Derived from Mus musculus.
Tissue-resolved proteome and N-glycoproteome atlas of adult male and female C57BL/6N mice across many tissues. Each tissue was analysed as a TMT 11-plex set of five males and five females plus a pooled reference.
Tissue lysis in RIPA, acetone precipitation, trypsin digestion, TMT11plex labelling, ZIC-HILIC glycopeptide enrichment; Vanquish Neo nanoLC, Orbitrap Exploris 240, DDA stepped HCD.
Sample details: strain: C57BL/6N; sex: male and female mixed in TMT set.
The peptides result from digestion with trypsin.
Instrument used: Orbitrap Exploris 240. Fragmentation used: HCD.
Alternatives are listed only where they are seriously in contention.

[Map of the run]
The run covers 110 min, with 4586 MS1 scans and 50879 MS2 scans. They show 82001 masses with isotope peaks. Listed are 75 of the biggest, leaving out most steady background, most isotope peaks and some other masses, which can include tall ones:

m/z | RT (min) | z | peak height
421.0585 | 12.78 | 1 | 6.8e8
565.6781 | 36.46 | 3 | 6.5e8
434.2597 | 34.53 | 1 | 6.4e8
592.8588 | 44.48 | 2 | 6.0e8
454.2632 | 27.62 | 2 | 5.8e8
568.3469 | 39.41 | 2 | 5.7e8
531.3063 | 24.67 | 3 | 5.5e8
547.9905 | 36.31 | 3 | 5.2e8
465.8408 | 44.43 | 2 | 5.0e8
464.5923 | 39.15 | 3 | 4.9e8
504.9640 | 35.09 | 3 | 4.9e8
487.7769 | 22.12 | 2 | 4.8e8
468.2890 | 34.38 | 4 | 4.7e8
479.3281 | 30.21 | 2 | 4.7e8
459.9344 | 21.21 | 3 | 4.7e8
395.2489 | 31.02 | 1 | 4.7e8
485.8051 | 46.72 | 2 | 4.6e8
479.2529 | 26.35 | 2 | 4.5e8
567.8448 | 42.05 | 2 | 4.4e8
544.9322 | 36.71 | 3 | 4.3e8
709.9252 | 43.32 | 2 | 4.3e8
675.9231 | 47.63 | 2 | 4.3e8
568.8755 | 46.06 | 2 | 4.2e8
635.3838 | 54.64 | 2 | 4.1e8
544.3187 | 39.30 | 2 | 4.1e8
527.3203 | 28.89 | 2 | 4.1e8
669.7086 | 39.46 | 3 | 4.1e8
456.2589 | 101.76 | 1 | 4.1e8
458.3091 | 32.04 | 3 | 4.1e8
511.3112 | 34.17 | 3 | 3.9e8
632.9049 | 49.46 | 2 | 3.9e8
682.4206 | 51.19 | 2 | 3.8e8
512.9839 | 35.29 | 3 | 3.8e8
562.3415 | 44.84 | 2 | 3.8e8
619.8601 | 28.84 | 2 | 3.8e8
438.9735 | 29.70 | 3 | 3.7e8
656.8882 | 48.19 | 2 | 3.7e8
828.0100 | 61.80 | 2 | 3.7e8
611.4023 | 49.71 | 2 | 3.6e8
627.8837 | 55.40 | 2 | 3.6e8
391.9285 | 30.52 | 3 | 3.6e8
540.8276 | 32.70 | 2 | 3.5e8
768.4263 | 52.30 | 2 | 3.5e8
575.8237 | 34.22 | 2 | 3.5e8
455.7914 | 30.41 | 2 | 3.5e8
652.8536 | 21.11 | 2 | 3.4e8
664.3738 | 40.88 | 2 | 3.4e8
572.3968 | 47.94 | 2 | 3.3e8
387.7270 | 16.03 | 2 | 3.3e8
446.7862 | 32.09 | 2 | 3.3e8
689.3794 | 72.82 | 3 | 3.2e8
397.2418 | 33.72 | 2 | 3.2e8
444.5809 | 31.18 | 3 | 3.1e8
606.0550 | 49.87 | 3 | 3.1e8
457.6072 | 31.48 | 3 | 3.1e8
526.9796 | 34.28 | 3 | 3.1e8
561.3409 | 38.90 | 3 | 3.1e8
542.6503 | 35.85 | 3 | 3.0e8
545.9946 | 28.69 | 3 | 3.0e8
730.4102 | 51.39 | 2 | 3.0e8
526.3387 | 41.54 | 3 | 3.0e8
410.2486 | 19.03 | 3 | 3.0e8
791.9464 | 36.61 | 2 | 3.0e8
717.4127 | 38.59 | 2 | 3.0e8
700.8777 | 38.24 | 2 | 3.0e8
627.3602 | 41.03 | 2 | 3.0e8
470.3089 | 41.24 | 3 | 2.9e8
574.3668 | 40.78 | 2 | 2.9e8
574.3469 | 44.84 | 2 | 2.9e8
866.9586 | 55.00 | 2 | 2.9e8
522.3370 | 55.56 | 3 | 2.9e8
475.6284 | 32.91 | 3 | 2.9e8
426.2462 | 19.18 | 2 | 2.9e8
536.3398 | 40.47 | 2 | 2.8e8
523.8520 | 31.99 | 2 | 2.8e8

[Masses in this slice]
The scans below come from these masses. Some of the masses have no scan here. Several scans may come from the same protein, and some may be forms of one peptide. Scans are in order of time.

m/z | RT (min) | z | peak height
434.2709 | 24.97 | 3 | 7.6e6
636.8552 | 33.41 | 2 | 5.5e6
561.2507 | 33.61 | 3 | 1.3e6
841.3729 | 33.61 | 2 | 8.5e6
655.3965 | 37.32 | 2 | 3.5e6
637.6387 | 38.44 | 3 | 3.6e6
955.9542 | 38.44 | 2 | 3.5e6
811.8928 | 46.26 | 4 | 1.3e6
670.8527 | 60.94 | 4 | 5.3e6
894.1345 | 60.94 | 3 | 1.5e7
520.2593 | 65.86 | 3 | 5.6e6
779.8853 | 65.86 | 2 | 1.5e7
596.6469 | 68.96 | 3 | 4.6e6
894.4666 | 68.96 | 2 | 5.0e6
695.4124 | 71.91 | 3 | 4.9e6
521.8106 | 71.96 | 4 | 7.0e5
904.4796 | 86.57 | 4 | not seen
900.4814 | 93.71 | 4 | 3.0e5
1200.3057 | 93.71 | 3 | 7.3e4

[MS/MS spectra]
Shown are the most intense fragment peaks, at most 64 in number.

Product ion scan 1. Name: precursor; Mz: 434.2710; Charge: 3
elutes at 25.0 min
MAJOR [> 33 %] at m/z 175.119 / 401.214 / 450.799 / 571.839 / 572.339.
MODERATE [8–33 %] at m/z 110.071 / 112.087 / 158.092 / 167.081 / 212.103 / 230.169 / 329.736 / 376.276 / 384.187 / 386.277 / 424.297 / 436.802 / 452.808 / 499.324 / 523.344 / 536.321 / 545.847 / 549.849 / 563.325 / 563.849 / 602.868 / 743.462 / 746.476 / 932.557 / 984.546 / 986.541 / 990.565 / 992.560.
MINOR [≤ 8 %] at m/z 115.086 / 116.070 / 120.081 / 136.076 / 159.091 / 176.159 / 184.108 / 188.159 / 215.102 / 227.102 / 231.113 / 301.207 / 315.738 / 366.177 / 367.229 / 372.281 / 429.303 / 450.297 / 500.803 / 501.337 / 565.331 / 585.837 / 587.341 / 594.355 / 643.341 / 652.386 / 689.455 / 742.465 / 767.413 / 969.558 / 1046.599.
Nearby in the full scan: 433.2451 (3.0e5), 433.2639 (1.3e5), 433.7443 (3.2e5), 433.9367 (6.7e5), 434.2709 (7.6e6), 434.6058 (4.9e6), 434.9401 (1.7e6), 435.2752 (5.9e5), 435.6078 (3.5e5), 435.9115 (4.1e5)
Leading candidate: (+229.16)-AK(+229.16)LEPER
Assignment confidence: near certain, 99%
Identified fragments: y1 (175.119), y3 (401.214), y5 (643.341), y6++ (500.803), b1 (301.207), b2++ (329.736), b3++ (386.277), b4++ (450.799), b5++ (499.324), b6++ (563.849), y1-NH3 (158.092), y3-NH3 (384.187), imm R-NH3 (112.087), tag ion (230.169)

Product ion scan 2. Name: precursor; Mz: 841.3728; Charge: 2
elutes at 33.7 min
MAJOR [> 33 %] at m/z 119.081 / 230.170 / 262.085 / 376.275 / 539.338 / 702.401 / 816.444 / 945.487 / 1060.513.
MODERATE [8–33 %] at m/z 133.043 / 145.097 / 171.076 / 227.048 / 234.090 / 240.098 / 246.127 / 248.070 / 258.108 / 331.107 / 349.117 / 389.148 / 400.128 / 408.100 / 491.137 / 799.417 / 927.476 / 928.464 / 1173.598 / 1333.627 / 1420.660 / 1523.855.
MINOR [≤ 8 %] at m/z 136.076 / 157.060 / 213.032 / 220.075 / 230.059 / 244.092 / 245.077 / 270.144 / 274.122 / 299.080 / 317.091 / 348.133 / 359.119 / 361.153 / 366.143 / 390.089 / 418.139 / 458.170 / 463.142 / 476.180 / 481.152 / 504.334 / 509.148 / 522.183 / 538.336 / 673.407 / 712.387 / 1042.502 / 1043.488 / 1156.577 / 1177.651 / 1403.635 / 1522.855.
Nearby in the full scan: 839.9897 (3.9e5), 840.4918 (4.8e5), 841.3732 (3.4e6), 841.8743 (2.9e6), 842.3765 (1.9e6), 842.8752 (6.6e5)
Leading candidate: TC(+57.02)SC(+57.02)LDENYYK(+229.16)
Assignment confidence: near certain, 99%
Identified fragments: y1 (376.275), y2 (539.338), y3 (702.401), y4 (816.444), y5 (945.487), y6 (1060.513), y7 (1173.598), y8 (1333.627), y9 (1420.660), b2 (262.085), b3 (349.117), b4 (509.148), y4-NH3 (799.417), y5-H2O (927.476), y5-NH3 (928.464), y6-H2O (1042.502), y6-NH3 (1043.488), y7-NH3 (1156.577), y9-NH3 (1403.635), b3-H2O (331.107), b4-H2O (491.137), a2 (234.090), a4 (481.152), int C(+57.02)S-CO (220.075), int C(+57.02)S-H2O (230.059), int EN (244.092), int DE (245.077), int C(+57.02)L-CO (246.127), int C(+57.02)S (248.070), int C(+57.02)L (274.122), int DEN (359.119), int SC(+57.02)L (361.153), int C(+57.02)LD (389.148), int C(+57.02)SC(+57.02)-H2O (390.089), int C(+57.02)SC(+57.02) (408.100), int SC(+57.02)LD (476.180), int DENY (522.183), imm C(cam) (133.043), imm Y (136.076), tag ion (230.170)

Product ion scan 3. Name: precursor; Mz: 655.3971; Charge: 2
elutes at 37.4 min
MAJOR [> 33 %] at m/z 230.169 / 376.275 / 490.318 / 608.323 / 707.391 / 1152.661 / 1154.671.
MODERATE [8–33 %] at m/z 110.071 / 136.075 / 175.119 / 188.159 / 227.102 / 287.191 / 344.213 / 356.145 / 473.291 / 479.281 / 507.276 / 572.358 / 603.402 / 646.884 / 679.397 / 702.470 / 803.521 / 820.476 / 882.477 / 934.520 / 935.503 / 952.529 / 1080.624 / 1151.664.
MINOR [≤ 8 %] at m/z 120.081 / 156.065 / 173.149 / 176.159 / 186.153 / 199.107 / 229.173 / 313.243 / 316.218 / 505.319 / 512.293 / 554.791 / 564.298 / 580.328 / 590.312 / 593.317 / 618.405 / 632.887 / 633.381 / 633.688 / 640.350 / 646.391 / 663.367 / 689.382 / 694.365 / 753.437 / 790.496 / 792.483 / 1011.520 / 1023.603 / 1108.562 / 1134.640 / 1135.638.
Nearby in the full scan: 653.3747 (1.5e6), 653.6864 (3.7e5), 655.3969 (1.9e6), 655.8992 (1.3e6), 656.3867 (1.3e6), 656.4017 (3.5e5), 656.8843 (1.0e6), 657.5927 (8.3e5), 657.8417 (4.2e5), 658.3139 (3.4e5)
Leading candidate: (+229.16)-GGYTVINK(+229.16)
Assignment confidence: near certain, 99%
Identified fragments: y1 (376.275), y2 (490.318), y3 (603.402), y4 (702.470), y5 (803.521), y7 (1023.603), b1 (287.191), b2 (344.213), b3 (507.276), b4 (608.323), b5 (707.391), b6 (820.476), b7 (934.520), y2-NH3 (473.291), b4-H2O (590.312), b5-H2O (689.382), a2 (316.218), a3 (479.281), a4 (580.328), a5 (679.397), a6 (792.483), precursor-H2O++ (646.391), precursor-NH3++ (646.884), imm Y (136.075), tag ion (230.169)

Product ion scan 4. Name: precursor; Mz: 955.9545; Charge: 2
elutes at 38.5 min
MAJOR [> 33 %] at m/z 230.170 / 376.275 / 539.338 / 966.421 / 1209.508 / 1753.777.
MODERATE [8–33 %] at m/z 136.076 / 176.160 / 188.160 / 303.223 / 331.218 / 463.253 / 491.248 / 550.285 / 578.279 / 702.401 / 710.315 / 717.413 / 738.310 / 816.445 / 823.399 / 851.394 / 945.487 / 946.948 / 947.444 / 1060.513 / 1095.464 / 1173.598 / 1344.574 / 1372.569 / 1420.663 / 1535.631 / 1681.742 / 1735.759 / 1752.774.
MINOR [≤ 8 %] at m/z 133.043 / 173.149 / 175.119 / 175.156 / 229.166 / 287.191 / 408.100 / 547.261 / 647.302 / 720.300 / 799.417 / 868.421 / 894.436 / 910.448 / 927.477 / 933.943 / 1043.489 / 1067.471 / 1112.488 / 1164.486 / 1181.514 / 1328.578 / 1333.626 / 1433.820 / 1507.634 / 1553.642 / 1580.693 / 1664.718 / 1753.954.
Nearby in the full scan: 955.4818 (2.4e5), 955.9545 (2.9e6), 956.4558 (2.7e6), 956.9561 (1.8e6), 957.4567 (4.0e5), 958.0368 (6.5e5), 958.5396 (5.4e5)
Compared with scan 2, the neutral mass is about 229.16 Da heavier. The peaks in common include that scan's y2, y3, y4, y5, y6, y7, y8 and y9. Shifted by that mass: that scan's b2 to 491.248, b3 to 578.279, b4 to 738.310.
Leading candidate: (+229.16)-TC(+57.02)SC(+57.02)LDENYYK(+229.16)
Assignment confidence: near certain, 99%
Identified fragments: y1 (376.275), y2 (539.338), y3 (702.401), y4 (816.445), y5 (945.487), y6 (1060.513), y7 (1173.598), y8 (1333.626), y9 (1420.663), y10 (1580.693), b1 (331.218), b2 (491.248), b3 (578.279), b4 (738.310), b5 (851.394), b6 (966.421), b7 (1095.464), b8 (1209.508), b9 (1372.569), b10 (1535.631), y4-NH3 (799.417), y5-H2O (927.477), y6-NH3 (1043.489), b4-H2O (720.300), a1 (303.223), a2 (463.253), a3 (550.285), a4 (710.315), a5 (823.399), a7 (1067.471), a8 (1181.514), a9 (1344.574), a10 (1507.634), precursor-H2O++ (946.948), precursor-NH3++ (947.444), int C(+57.02)SC(+57.02) (408.100), imm C(cam) (133.043), imm Y (136.076), tag ion (230.170)

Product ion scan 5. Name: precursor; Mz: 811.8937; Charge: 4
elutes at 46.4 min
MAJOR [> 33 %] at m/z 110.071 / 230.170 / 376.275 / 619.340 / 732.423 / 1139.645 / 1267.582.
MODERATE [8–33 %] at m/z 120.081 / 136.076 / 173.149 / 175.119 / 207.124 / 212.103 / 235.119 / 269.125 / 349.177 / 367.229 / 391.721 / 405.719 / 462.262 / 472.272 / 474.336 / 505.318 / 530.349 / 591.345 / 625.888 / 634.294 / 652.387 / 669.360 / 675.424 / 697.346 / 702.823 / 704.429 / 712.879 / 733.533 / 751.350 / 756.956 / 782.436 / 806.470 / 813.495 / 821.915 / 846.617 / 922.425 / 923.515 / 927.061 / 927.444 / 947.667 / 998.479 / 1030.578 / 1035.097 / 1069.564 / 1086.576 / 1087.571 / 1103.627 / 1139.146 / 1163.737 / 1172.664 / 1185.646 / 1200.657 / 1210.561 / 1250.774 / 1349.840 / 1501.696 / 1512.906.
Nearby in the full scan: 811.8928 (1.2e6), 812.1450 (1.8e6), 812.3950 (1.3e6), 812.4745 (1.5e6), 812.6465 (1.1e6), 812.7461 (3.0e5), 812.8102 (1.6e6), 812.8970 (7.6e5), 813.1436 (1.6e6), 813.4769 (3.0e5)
Leading candidate: (+229.16)-QGGFLPGGGSLHSAM(+15.99)TPHGPDADC(+57.02)FEK(+229.16)
Assignment confidence: near certain, 99%
Identified fragments: y1 (376.275), y2 (505.318), y3 (652.387), y5 (927.444), y6 (998.479), y8 (1210.561), y9 (1267.582), y9++ (634.294), y10++ (702.823), y11 (1501.696), y11++ (751.350), b3 (472.272), b4 (619.340), b5 (732.423), b10 (1087.571), b11 (1200.657), b12++ (669.360), b13++ (712.879), b15++ (821.915), b10-H2O (1069.564), a4 (591.345), a5 (704.429), a11 (1172.664), int PH-CO (207.124), int PGG (212.103), int PH (235.119), int PGGG (269.125), imm H (110.071), imm F (120.081), tag ion (230.170)

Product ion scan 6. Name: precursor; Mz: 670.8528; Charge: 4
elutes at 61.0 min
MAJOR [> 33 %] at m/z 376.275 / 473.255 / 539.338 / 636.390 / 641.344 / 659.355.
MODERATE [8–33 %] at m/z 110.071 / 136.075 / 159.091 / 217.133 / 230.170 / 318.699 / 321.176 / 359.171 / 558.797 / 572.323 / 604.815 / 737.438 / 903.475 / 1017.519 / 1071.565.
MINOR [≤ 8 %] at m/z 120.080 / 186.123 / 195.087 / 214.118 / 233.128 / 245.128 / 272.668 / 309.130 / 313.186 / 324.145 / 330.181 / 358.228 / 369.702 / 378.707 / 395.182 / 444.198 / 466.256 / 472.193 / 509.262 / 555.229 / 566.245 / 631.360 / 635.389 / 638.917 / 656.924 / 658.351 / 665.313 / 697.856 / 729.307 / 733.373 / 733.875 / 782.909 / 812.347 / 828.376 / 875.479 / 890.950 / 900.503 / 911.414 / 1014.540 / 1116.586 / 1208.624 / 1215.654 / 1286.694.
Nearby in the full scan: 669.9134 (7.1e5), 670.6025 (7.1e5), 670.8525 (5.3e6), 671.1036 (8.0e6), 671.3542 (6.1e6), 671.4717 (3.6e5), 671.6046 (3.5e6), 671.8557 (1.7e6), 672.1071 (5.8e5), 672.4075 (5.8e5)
Leading candidate: (+229.16)-QDVSPFNVVAWHGNYTPYK(+229.16)
Assignment confidence: near certain, 99%
Identified fragments: y1 (376.275), y2 (539.338), y3 (636.390), y3++ (318.699), y4 (737.438), y5 (900.503), y6 (1014.540), y7 (1071.565), y8 (1208.624), y8++ (604.815), y9++ (697.856), y10++ (733.373), y11++ (782.909), b1 (358.228), b2 (473.255), b3 (572.323), b4 (659.355), b6 (903.475), b7 (1017.519), b8 (1116.586), b9 (1215.654), b10 (1286.694), b14++ (890.950), b4-H2O (641.344), a4 (631.360), a6 (875.479), int NV-CO (186.123), int HG (195.087), int NV (214.118), int PF-CO (217.133), int PF (245.128), int HGN (309.130), int NVV (313.186), int WH (324.145), int PFN (359.171), int AWH (395.182), int HGNY (472.193), imm H (110.071), imm F (120.080), imm Y (136.075), imm W (159.091), tag ion (230.170), y10++ iso1 (733.875)

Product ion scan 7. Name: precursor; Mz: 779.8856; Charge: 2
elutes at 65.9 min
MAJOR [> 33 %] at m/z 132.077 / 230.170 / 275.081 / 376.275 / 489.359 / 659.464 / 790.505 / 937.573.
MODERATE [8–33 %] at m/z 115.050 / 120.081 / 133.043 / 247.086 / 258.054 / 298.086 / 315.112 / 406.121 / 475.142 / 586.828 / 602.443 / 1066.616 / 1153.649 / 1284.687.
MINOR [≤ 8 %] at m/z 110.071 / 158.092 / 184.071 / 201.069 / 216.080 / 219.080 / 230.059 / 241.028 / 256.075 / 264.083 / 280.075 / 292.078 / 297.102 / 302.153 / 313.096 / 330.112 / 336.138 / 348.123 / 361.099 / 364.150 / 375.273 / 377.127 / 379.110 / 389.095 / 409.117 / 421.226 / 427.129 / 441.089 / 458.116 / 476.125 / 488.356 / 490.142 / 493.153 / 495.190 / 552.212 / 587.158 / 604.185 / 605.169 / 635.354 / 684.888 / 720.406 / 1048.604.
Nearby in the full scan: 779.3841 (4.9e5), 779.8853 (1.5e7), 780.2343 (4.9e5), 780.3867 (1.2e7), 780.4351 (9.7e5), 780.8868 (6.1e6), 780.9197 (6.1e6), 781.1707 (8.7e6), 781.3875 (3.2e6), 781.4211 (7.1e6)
Leading candidate: NC(+57.02)MSEFMGLIK(+229.16)
Assignment confidence: near certain, 99%
Identified fragments: y1 (376.275), y2 (489.359), y3 (602.443), y4 (659.464), y5 (790.505), y6 (937.573), y7 (1066.616), y8 (1153.649), y9 (1284.687), b2 (275.081), b3 (406.121), b4 (493.153), y7-H2O (1048.604), b2-NH3 (258.054), b3-NH3 (389.095), b4-H2O (475.142), b4-NH3 (476.125), b5-H2O (604.185), b5-NH3 (605.169), a2 (247.086), int MS-H2O (201.069), int MS (219.080), int C(+57.02)M-CO (264.083), int C(+57.02)M (292.078), int MGL (302.153), int MSE-H2O (330.112), int FMG (336.138), int MSE (348.123), int C(+57.02)MS-H2O (361.099), int SEF (364.150), int C(+57.02)MS (379.110), int MSEF (495.190), imm F (120.081), imm C(cam) (133.043), tag ion (230.170)

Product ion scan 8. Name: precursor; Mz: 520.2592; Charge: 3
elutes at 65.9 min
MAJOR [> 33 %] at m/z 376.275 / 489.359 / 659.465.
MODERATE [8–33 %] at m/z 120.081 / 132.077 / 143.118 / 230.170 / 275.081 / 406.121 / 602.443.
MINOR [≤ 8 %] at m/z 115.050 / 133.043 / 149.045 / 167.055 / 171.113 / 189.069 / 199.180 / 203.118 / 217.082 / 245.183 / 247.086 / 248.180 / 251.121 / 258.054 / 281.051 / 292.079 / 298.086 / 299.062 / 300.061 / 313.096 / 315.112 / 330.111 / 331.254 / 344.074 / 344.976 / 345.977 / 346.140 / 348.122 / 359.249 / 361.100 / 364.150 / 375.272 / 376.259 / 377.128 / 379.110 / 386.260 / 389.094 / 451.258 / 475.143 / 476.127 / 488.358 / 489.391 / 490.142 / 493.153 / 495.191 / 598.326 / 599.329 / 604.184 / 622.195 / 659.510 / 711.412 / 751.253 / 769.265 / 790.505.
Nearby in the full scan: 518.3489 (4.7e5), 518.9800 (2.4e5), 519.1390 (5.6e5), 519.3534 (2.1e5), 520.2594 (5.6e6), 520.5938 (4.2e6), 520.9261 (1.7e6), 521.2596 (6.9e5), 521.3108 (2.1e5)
The same neutral mass as scan 7, in a different charge state and at about the same time. Recurring here: scan 7's b2, b3, b4, y1, y2, y3, y4 and y5.
Leading candidate: NC(+57.02)MSEFMGLIK(+229.16)
Assignment confidence: near certain, 99%
Identified fragments: y1 (376.275), y2 (489.359), y2++ (245.183), y3 (602.443), y4 (659.465), y5 (790.505), b2 (275.081), b3 (406.121), b4 (493.153), b5 (622.195), b6 (769.265), y1-NH3 (359.249), b2-NH3 (258.054), b3-NH3 (389.094), b4-H2O (475.143), b4-NH3 (476.127), b5-H2O (604.184), b6-H2O (751.253), a2 (247.086), int GL-CO (143.118), int GL (171.113), int MG (189.069), int SE (217.082), int C(+57.02)M (292.079), int MSE-H2O (330.111), int SEF-H2O (346.140), int MSE (348.122), int C(+57.02)MS-H2O (361.100), int SEF (364.150), int C(+57.02)MS (379.110), int MSEF (495.191), imm F (120.081), imm C(cam) (133.043), tag ion (230.170)

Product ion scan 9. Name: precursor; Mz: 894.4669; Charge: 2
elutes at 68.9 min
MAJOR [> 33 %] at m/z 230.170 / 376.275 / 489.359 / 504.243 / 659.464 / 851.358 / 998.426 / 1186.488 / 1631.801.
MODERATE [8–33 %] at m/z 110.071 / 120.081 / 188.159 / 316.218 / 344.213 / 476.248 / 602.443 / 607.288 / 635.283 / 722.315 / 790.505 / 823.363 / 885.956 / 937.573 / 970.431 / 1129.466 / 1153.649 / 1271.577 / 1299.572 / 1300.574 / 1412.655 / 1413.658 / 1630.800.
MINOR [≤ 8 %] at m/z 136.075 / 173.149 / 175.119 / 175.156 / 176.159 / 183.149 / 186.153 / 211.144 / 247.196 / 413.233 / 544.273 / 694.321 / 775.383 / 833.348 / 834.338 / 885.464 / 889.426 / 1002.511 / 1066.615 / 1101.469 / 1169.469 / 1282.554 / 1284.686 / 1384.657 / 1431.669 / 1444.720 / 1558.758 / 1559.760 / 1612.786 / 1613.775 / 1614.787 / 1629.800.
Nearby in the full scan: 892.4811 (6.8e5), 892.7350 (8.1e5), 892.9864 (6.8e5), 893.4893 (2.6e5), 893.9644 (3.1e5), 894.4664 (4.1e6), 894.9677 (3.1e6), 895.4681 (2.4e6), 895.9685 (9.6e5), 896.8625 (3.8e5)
Against scan 7, this peptide measures about 229.16 Da heavier. Shared peaks include scan 7's y2, y3, y4, y5, y6, y7, y8 and y9. Moved by the same mass: scan 7's b2 to 504.243, b3 to 635.283, b4 to 722.315.
Leading candidate: (+229.16)-NC(+57.02)MSEFMGLIK(+229.16)
Assignment confidence: near certain, 99%
Identified fragments: y1 (376.275), y2 (489.359), y3 (602.443), y4 (659.464), y5 (790.505), y6 (937.573), y7 (1066.615), y8 (1153.649), y9 (1284.686), y10 (1444.720), b1 (344.213), b2 (504.243), b3 (635.283), b4 (722.315), b5 (851.358), b6 (998.426), b7 (1129.466), b8 (1186.488), b9 (1299.572), b10 (1412.655), b5-H2O (833.348), b5-NH3 (834.338), b8-NH3 (1169.469), b9-NH3 (1282.554), a1 (316.218), a2 (476.248), a3 (607.288), a4 (694.321), a5 (823.363), a6 (970.431), a7 (1101.469), a9 (1271.577), a10 (1384.657), precursor-H2O++ (885.464), precursor-NH3++ (885.956), imm F (120.081), tag ion (230.170), b9 iso1 (1300.574), b10 iso1 (1413.658)

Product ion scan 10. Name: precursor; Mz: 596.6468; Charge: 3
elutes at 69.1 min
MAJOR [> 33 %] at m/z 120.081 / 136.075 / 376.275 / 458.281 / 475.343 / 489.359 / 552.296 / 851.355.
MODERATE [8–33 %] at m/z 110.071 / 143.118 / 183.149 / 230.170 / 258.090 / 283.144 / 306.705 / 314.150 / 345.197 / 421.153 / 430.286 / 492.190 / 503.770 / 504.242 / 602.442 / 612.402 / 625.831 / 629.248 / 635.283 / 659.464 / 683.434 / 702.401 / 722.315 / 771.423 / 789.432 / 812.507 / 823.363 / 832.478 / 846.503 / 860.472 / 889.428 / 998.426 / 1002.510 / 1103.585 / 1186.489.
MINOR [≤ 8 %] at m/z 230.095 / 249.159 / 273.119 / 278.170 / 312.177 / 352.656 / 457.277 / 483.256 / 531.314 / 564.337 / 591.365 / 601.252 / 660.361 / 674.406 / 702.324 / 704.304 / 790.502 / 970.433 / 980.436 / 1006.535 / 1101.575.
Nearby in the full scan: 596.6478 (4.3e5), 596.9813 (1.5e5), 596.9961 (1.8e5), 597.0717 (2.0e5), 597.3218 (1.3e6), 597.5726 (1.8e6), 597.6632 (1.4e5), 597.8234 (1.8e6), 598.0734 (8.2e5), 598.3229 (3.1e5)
The same neutral mass as scan 9, in a different charge state and at about the same time. The peaks in common include scan 9's b5, b6, b8, y1, y2, y3, y4 and y5.
Leading candidate: (+229.16)-NC(+57.02)MSEFMGLIK(+229.16)
Assignment confidence: near certain, 99%
Identified fragments: y1 (376.275), y2 (489.359), y3 (602.442), y4 (659.464), y5 (790.502), b2 (504.242), b3 (635.283), b4 (722.315), b5 (851.355), b6 (998.426), b8 (1186.489), b4-H2O (704.304), a5 (823.363), a6 (970.433), imm F (120.081), tag ion (230.170)
Probable second peptide in the scan: (+229.16)-DIPFSAIYFPC(+57.02)YAHVK(+229.16) [z=4] - b2 (458.281), y2 (475.343), y3 (612.402), y4 (683.434), b4 (702.401), b5 (789.432), y5 (846.503), b6 (860.472), y6 (1006.535), y7 (1103.585)

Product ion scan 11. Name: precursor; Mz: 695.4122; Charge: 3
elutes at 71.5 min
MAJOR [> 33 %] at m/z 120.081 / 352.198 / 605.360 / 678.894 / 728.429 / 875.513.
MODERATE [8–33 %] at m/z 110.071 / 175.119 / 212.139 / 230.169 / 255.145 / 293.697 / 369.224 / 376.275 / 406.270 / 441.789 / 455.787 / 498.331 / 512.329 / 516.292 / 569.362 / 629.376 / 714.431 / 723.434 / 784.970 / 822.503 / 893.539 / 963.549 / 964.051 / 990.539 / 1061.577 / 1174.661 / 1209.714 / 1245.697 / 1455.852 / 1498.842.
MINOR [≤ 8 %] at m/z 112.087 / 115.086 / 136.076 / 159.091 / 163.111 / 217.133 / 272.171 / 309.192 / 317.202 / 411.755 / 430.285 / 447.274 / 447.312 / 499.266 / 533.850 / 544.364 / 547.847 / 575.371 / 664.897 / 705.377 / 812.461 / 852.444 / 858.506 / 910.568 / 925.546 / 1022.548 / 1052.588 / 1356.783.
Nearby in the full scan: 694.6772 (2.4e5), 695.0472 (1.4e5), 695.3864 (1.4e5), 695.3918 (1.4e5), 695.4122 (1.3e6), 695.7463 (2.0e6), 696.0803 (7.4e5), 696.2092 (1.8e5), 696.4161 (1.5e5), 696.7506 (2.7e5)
Leading candidate: (+229.16)-SLRPGVAIADFVIFPPR
Assignment confidence: near certain, 99%
Identified fragments: y1 (175.119), y2 (272.171), y3 (369.224), y4 (516.292), y5 (629.376), y7 (875.513), y8 (990.539), y9 (1061.577), y10 (1174.661), y11 (1245.697), y14 (1498.842), b1 (317.202), b2 (430.285), b3++ (293.697), b7 (910.568), b7++ (455.787), b8++ (512.329), b9++ (547.847), b10 (1209.714), b10++ (605.360), b11 (1356.783), b11++ (678.894), b12 (1455.852), b12++ (728.429), b13++ (784.970), b14++ (858.506), y2-NH3 (255.145), y3-NH3 (352.198), y4-NH3 (499.266), b3-NH3 (569.362), b5-NH3 (723.434), b6-NH3 (822.503), b6-NH3++ (411.755), b7-NH3 (893.539), b7-NH3++ (447.274), imm R-NH3 (112.087), imm F (120.081), tag ion (230.169)

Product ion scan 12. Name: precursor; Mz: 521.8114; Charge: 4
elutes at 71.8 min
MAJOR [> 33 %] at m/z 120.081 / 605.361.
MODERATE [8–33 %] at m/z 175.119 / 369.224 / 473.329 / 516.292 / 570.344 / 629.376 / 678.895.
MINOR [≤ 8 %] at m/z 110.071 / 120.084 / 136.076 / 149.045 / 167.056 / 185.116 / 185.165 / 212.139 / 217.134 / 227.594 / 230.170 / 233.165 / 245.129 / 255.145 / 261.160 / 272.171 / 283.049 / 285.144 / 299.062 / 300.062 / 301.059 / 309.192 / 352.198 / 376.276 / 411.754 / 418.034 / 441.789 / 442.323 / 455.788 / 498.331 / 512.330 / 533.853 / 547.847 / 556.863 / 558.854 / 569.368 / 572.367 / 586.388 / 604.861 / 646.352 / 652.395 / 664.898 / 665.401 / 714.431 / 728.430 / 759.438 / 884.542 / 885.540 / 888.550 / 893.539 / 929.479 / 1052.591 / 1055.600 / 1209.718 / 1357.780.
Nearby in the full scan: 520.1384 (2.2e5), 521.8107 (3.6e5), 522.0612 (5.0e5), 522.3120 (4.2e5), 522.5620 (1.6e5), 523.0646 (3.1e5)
Same neutral mass as scan 11, in a different charge state and at about the same time. Recurring here: that scan's b10++, b11++, b12++, y1, y2, y3, y4 and y5.
Leading candidate: (+229.16)-SLRPGVAIADFVIFPPR
Assignment confidence: near certain, 99%
Identified fragments: y1 (175.119), y2 (272.171), y3 (369.224), y3++ (185.116), y4 (516.292), y5 (629.376), b3 (586.388), b7++ (455.788), b8++ (512.330), b9++ (547.847), b10 (1209.718), b10++ (605.361), b11++ (678.895), b12++ (728.430), y2-NH3 (255.145), y3-NH3 (352.198), b6-NH3++ (411.754), b7-NH3 (893.539), int FP-CO (217.134), int IF-CO (233.165), int FP (245.129), int IF (261.160), imm F (120.081), tag ion (230.170)

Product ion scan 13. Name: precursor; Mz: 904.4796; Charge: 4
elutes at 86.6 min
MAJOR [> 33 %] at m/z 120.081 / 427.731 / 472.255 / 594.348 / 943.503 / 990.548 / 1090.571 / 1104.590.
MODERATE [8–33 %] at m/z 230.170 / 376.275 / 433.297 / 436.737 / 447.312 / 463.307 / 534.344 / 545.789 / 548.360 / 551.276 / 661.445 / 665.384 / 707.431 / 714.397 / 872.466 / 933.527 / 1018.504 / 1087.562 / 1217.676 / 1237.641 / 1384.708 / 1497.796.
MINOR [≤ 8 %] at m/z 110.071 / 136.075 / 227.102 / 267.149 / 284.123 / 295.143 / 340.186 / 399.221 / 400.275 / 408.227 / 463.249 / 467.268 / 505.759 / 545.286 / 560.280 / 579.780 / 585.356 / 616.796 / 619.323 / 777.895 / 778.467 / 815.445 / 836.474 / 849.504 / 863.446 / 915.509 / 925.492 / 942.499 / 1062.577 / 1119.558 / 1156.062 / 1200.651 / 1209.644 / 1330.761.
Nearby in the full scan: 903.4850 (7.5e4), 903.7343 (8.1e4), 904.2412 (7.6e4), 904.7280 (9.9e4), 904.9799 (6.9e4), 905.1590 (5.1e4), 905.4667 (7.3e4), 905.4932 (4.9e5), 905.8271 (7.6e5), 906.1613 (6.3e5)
Leading candidate: (+229.16)-YNLENFM(+15.99)VINAVAFDHADPSIFTVLTAK(+229.16)
Assignment confidence: toss-up, 60%
Next best: something else (toss-up, 40%)
Identified fragments: y1 (376.275), y2 (447.312), y3 (548.360), y4 (661.445), b5 (863.446), int ADP (284.123), imm H (110.071), imm F (120.081), imm Y (136.075), tag ion (230.170)

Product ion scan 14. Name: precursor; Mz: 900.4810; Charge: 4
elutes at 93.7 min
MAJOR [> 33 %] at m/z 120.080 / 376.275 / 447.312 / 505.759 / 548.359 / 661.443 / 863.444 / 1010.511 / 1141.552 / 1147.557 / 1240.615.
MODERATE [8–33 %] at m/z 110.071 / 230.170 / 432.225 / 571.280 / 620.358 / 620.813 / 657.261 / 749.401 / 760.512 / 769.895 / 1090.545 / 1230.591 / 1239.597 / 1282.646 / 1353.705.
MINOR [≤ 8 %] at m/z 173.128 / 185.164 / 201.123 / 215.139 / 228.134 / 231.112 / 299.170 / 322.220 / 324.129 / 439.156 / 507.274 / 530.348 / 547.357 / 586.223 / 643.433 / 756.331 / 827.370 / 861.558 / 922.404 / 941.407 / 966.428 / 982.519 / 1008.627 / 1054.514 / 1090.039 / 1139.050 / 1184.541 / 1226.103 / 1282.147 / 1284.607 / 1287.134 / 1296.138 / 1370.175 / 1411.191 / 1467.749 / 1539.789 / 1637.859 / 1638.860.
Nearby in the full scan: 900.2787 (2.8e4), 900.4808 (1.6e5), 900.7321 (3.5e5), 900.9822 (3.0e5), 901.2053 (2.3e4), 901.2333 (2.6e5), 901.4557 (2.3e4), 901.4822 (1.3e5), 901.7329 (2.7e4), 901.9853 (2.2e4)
Leading candidate: (+229.16)-YNLENFMVINAVAFDHADPSIFTVLTAK(+229.16)
Assignment confidence: near certain, 99%
Identified fragments: y1 (376.275), y2 (447.312), y3 (548.359), y4 (661.443), y5 (760.512), y6 (861.558), y7 (1008.627), b2 (507.274), b3 (620.358), b4 (749.401), b5 (863.444), b6 (1010.511), b7 (1141.552), b8 (1240.615), b9 (1353.705), b10 (1467.749), b12 (1637.859), b16++ (1054.514), b17++ (1090.039), b18++ (1147.557), b20++ (1239.597), b21++ (1296.138), y3-H2O (530.348), y4-H2O (643.433), y4-H2O++ (322.220), b18-NH3++ (1139.050), b20-H2O++ (1230.591), b21-H2O++ (1287.134), b23-H2O++ (1411.191), a6 (982.519), int SI-CO (173.128), int SI (201.123), int LT (215.139), int NL (228.134), int INA (299.170), int DHA (324.129), int DHAD (439.156), imm H (110.071), imm F (120.080), tag ion (230.170), b17++ iso1 (1090.545), b12 iso1 (1638.860)

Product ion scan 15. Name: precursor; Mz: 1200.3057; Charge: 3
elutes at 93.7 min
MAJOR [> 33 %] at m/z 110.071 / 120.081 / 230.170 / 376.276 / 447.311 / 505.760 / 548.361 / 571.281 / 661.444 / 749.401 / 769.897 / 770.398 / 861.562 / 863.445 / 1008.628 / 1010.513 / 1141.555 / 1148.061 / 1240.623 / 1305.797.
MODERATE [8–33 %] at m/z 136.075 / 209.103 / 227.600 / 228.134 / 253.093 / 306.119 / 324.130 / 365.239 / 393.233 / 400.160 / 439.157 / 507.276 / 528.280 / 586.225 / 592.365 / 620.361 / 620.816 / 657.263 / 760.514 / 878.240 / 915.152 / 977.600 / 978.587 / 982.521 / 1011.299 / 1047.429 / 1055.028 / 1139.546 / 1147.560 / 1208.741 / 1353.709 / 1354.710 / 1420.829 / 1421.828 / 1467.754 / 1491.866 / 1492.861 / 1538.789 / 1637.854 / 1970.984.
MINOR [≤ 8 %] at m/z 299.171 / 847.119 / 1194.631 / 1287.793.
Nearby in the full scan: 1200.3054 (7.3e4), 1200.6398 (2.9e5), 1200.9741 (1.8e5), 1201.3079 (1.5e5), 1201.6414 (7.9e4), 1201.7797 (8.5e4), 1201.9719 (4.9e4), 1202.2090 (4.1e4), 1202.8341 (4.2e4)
Same neutral mass as scan 14, at another charge and at about the same time. Recurring here: that scan's b18++, y1, y2, y3, y4, y5, y6 and y7.
Leading candidate: (+229.16)-YNLENFMVINAVAFDHADPSIFTVLTAK(+229.16)
Assignment confidence: near certain, 99%
Identified fragments: y1 (376.276), y2 (447.311), y3 (548.361), y4 (661.444), y5 (760.514), y6 (861.562), y7 (1008.628), y9 (1208.741), y10 (1305.797), y11 (1420.829), y12 (1491.866), b1 (393.233), b2 (507.276), b3 (620.361), b4 (749.401), b5 (863.445), b6 (1010.513), b7 (1141.555), b8 (1240.623), b9 (1353.709), b10 (1467.754), b11 (1538.789), b12 (1637.854), b15 (1970.984), b18++ (1147.560), y10-H2O (1287.793), a1 (365.239), a3 (592.365), a6 (982.521), precursor-NH3+++ (1194.631), int HA (209.103), int NL (228.134), int DH (253.093), int INA (299.171), int DHA (324.130), int FDH (400.160), int DHAD (439.157), imm H (110.071), imm F (120.081), imm Y (136.075), tag ion (230.170), b18++ iso1 (1148.061), b9 iso1 (1354.710), y11 iso1 (1421.828), y12 iso1 (1492.861)

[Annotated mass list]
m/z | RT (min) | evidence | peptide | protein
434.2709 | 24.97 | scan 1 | (+229.16)-AK(+229.16)LEPER | Hgd
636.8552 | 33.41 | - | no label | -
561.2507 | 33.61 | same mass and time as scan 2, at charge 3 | TC(+57.02)SC(+57.02)LDENYYK(+229.16) | Hgd
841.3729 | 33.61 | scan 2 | TC(+57.02)SC(+57.02)LDENYYK(+229.16) | Hgd
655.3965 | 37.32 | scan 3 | (+229.16)-GGYTVINK(+229.16) | Hgd
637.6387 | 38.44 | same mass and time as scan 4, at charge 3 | (+229.16)-TC(+57.02)SC(+57.02)LDENYYK(+229.16) | Hgd
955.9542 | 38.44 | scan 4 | (+229.16)-TC(+57.02)SC(+57.02)LDENYYK(+229.16) | Hgd
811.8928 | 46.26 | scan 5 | (+229.16)-QGGFLPGGGSLHSAM(+15.99)TPHGPDADC(+57.02)FEK(+229.16) | Hgd
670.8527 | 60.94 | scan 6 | (+229.16)-QDVSPFNVVAWHGNYTPYK(+229.16) | Hgd
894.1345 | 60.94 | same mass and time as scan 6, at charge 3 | (+229.16)-QDVSPFNVVAWHGNYTPYK(+229.16) | Hgd
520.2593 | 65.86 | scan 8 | NC(+57.02)MSEFMGLIK(+229.16) | Hgd
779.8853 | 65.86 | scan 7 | NC(+57.02)MSEFMGLIK(+229.16) | Hgd
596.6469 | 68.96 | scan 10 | (+229.16)-NC(+57.02)MSEFMGLIK(+229.16) | Hgd
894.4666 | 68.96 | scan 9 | (+229.16)-NC(+57.02)MSEFMGLIK(+229.16) | Hgd
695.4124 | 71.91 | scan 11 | (+229.16)-SLRPGVAIADFVIFPPR | Hgd
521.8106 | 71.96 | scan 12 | (+229.16)-SLRPGVAIADFVIFPPR | Hgd
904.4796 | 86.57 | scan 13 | (+229.16)-YNLENFM(+15.99)VINAVAFDHADPSIFTVLTAK(+229.16) (uncertain) | Hgd, if the peptide is right
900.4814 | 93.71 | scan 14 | (+229.16)-YNLENFMVINAVAFDHADPSIFTVLTAK(+229.16) | Hgd
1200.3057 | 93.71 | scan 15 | (+229.16)-YNLENFMVINAVAFDHADPSIFTVLTAK(+229.16) | Hgd

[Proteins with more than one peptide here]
- Scans 1, 2, 3, 4, 5, 6, 7, 8, 9, 10, 11, 12, 14 and 15: 8 peptides of Homogentisate 1,2-dioxygenase (Hgd, O09173). These scans cover residues 241-248, 258-321, 337-347, 354-380, 384-390 and 415-425 of its 445 residues. Scan 13 may belong here too.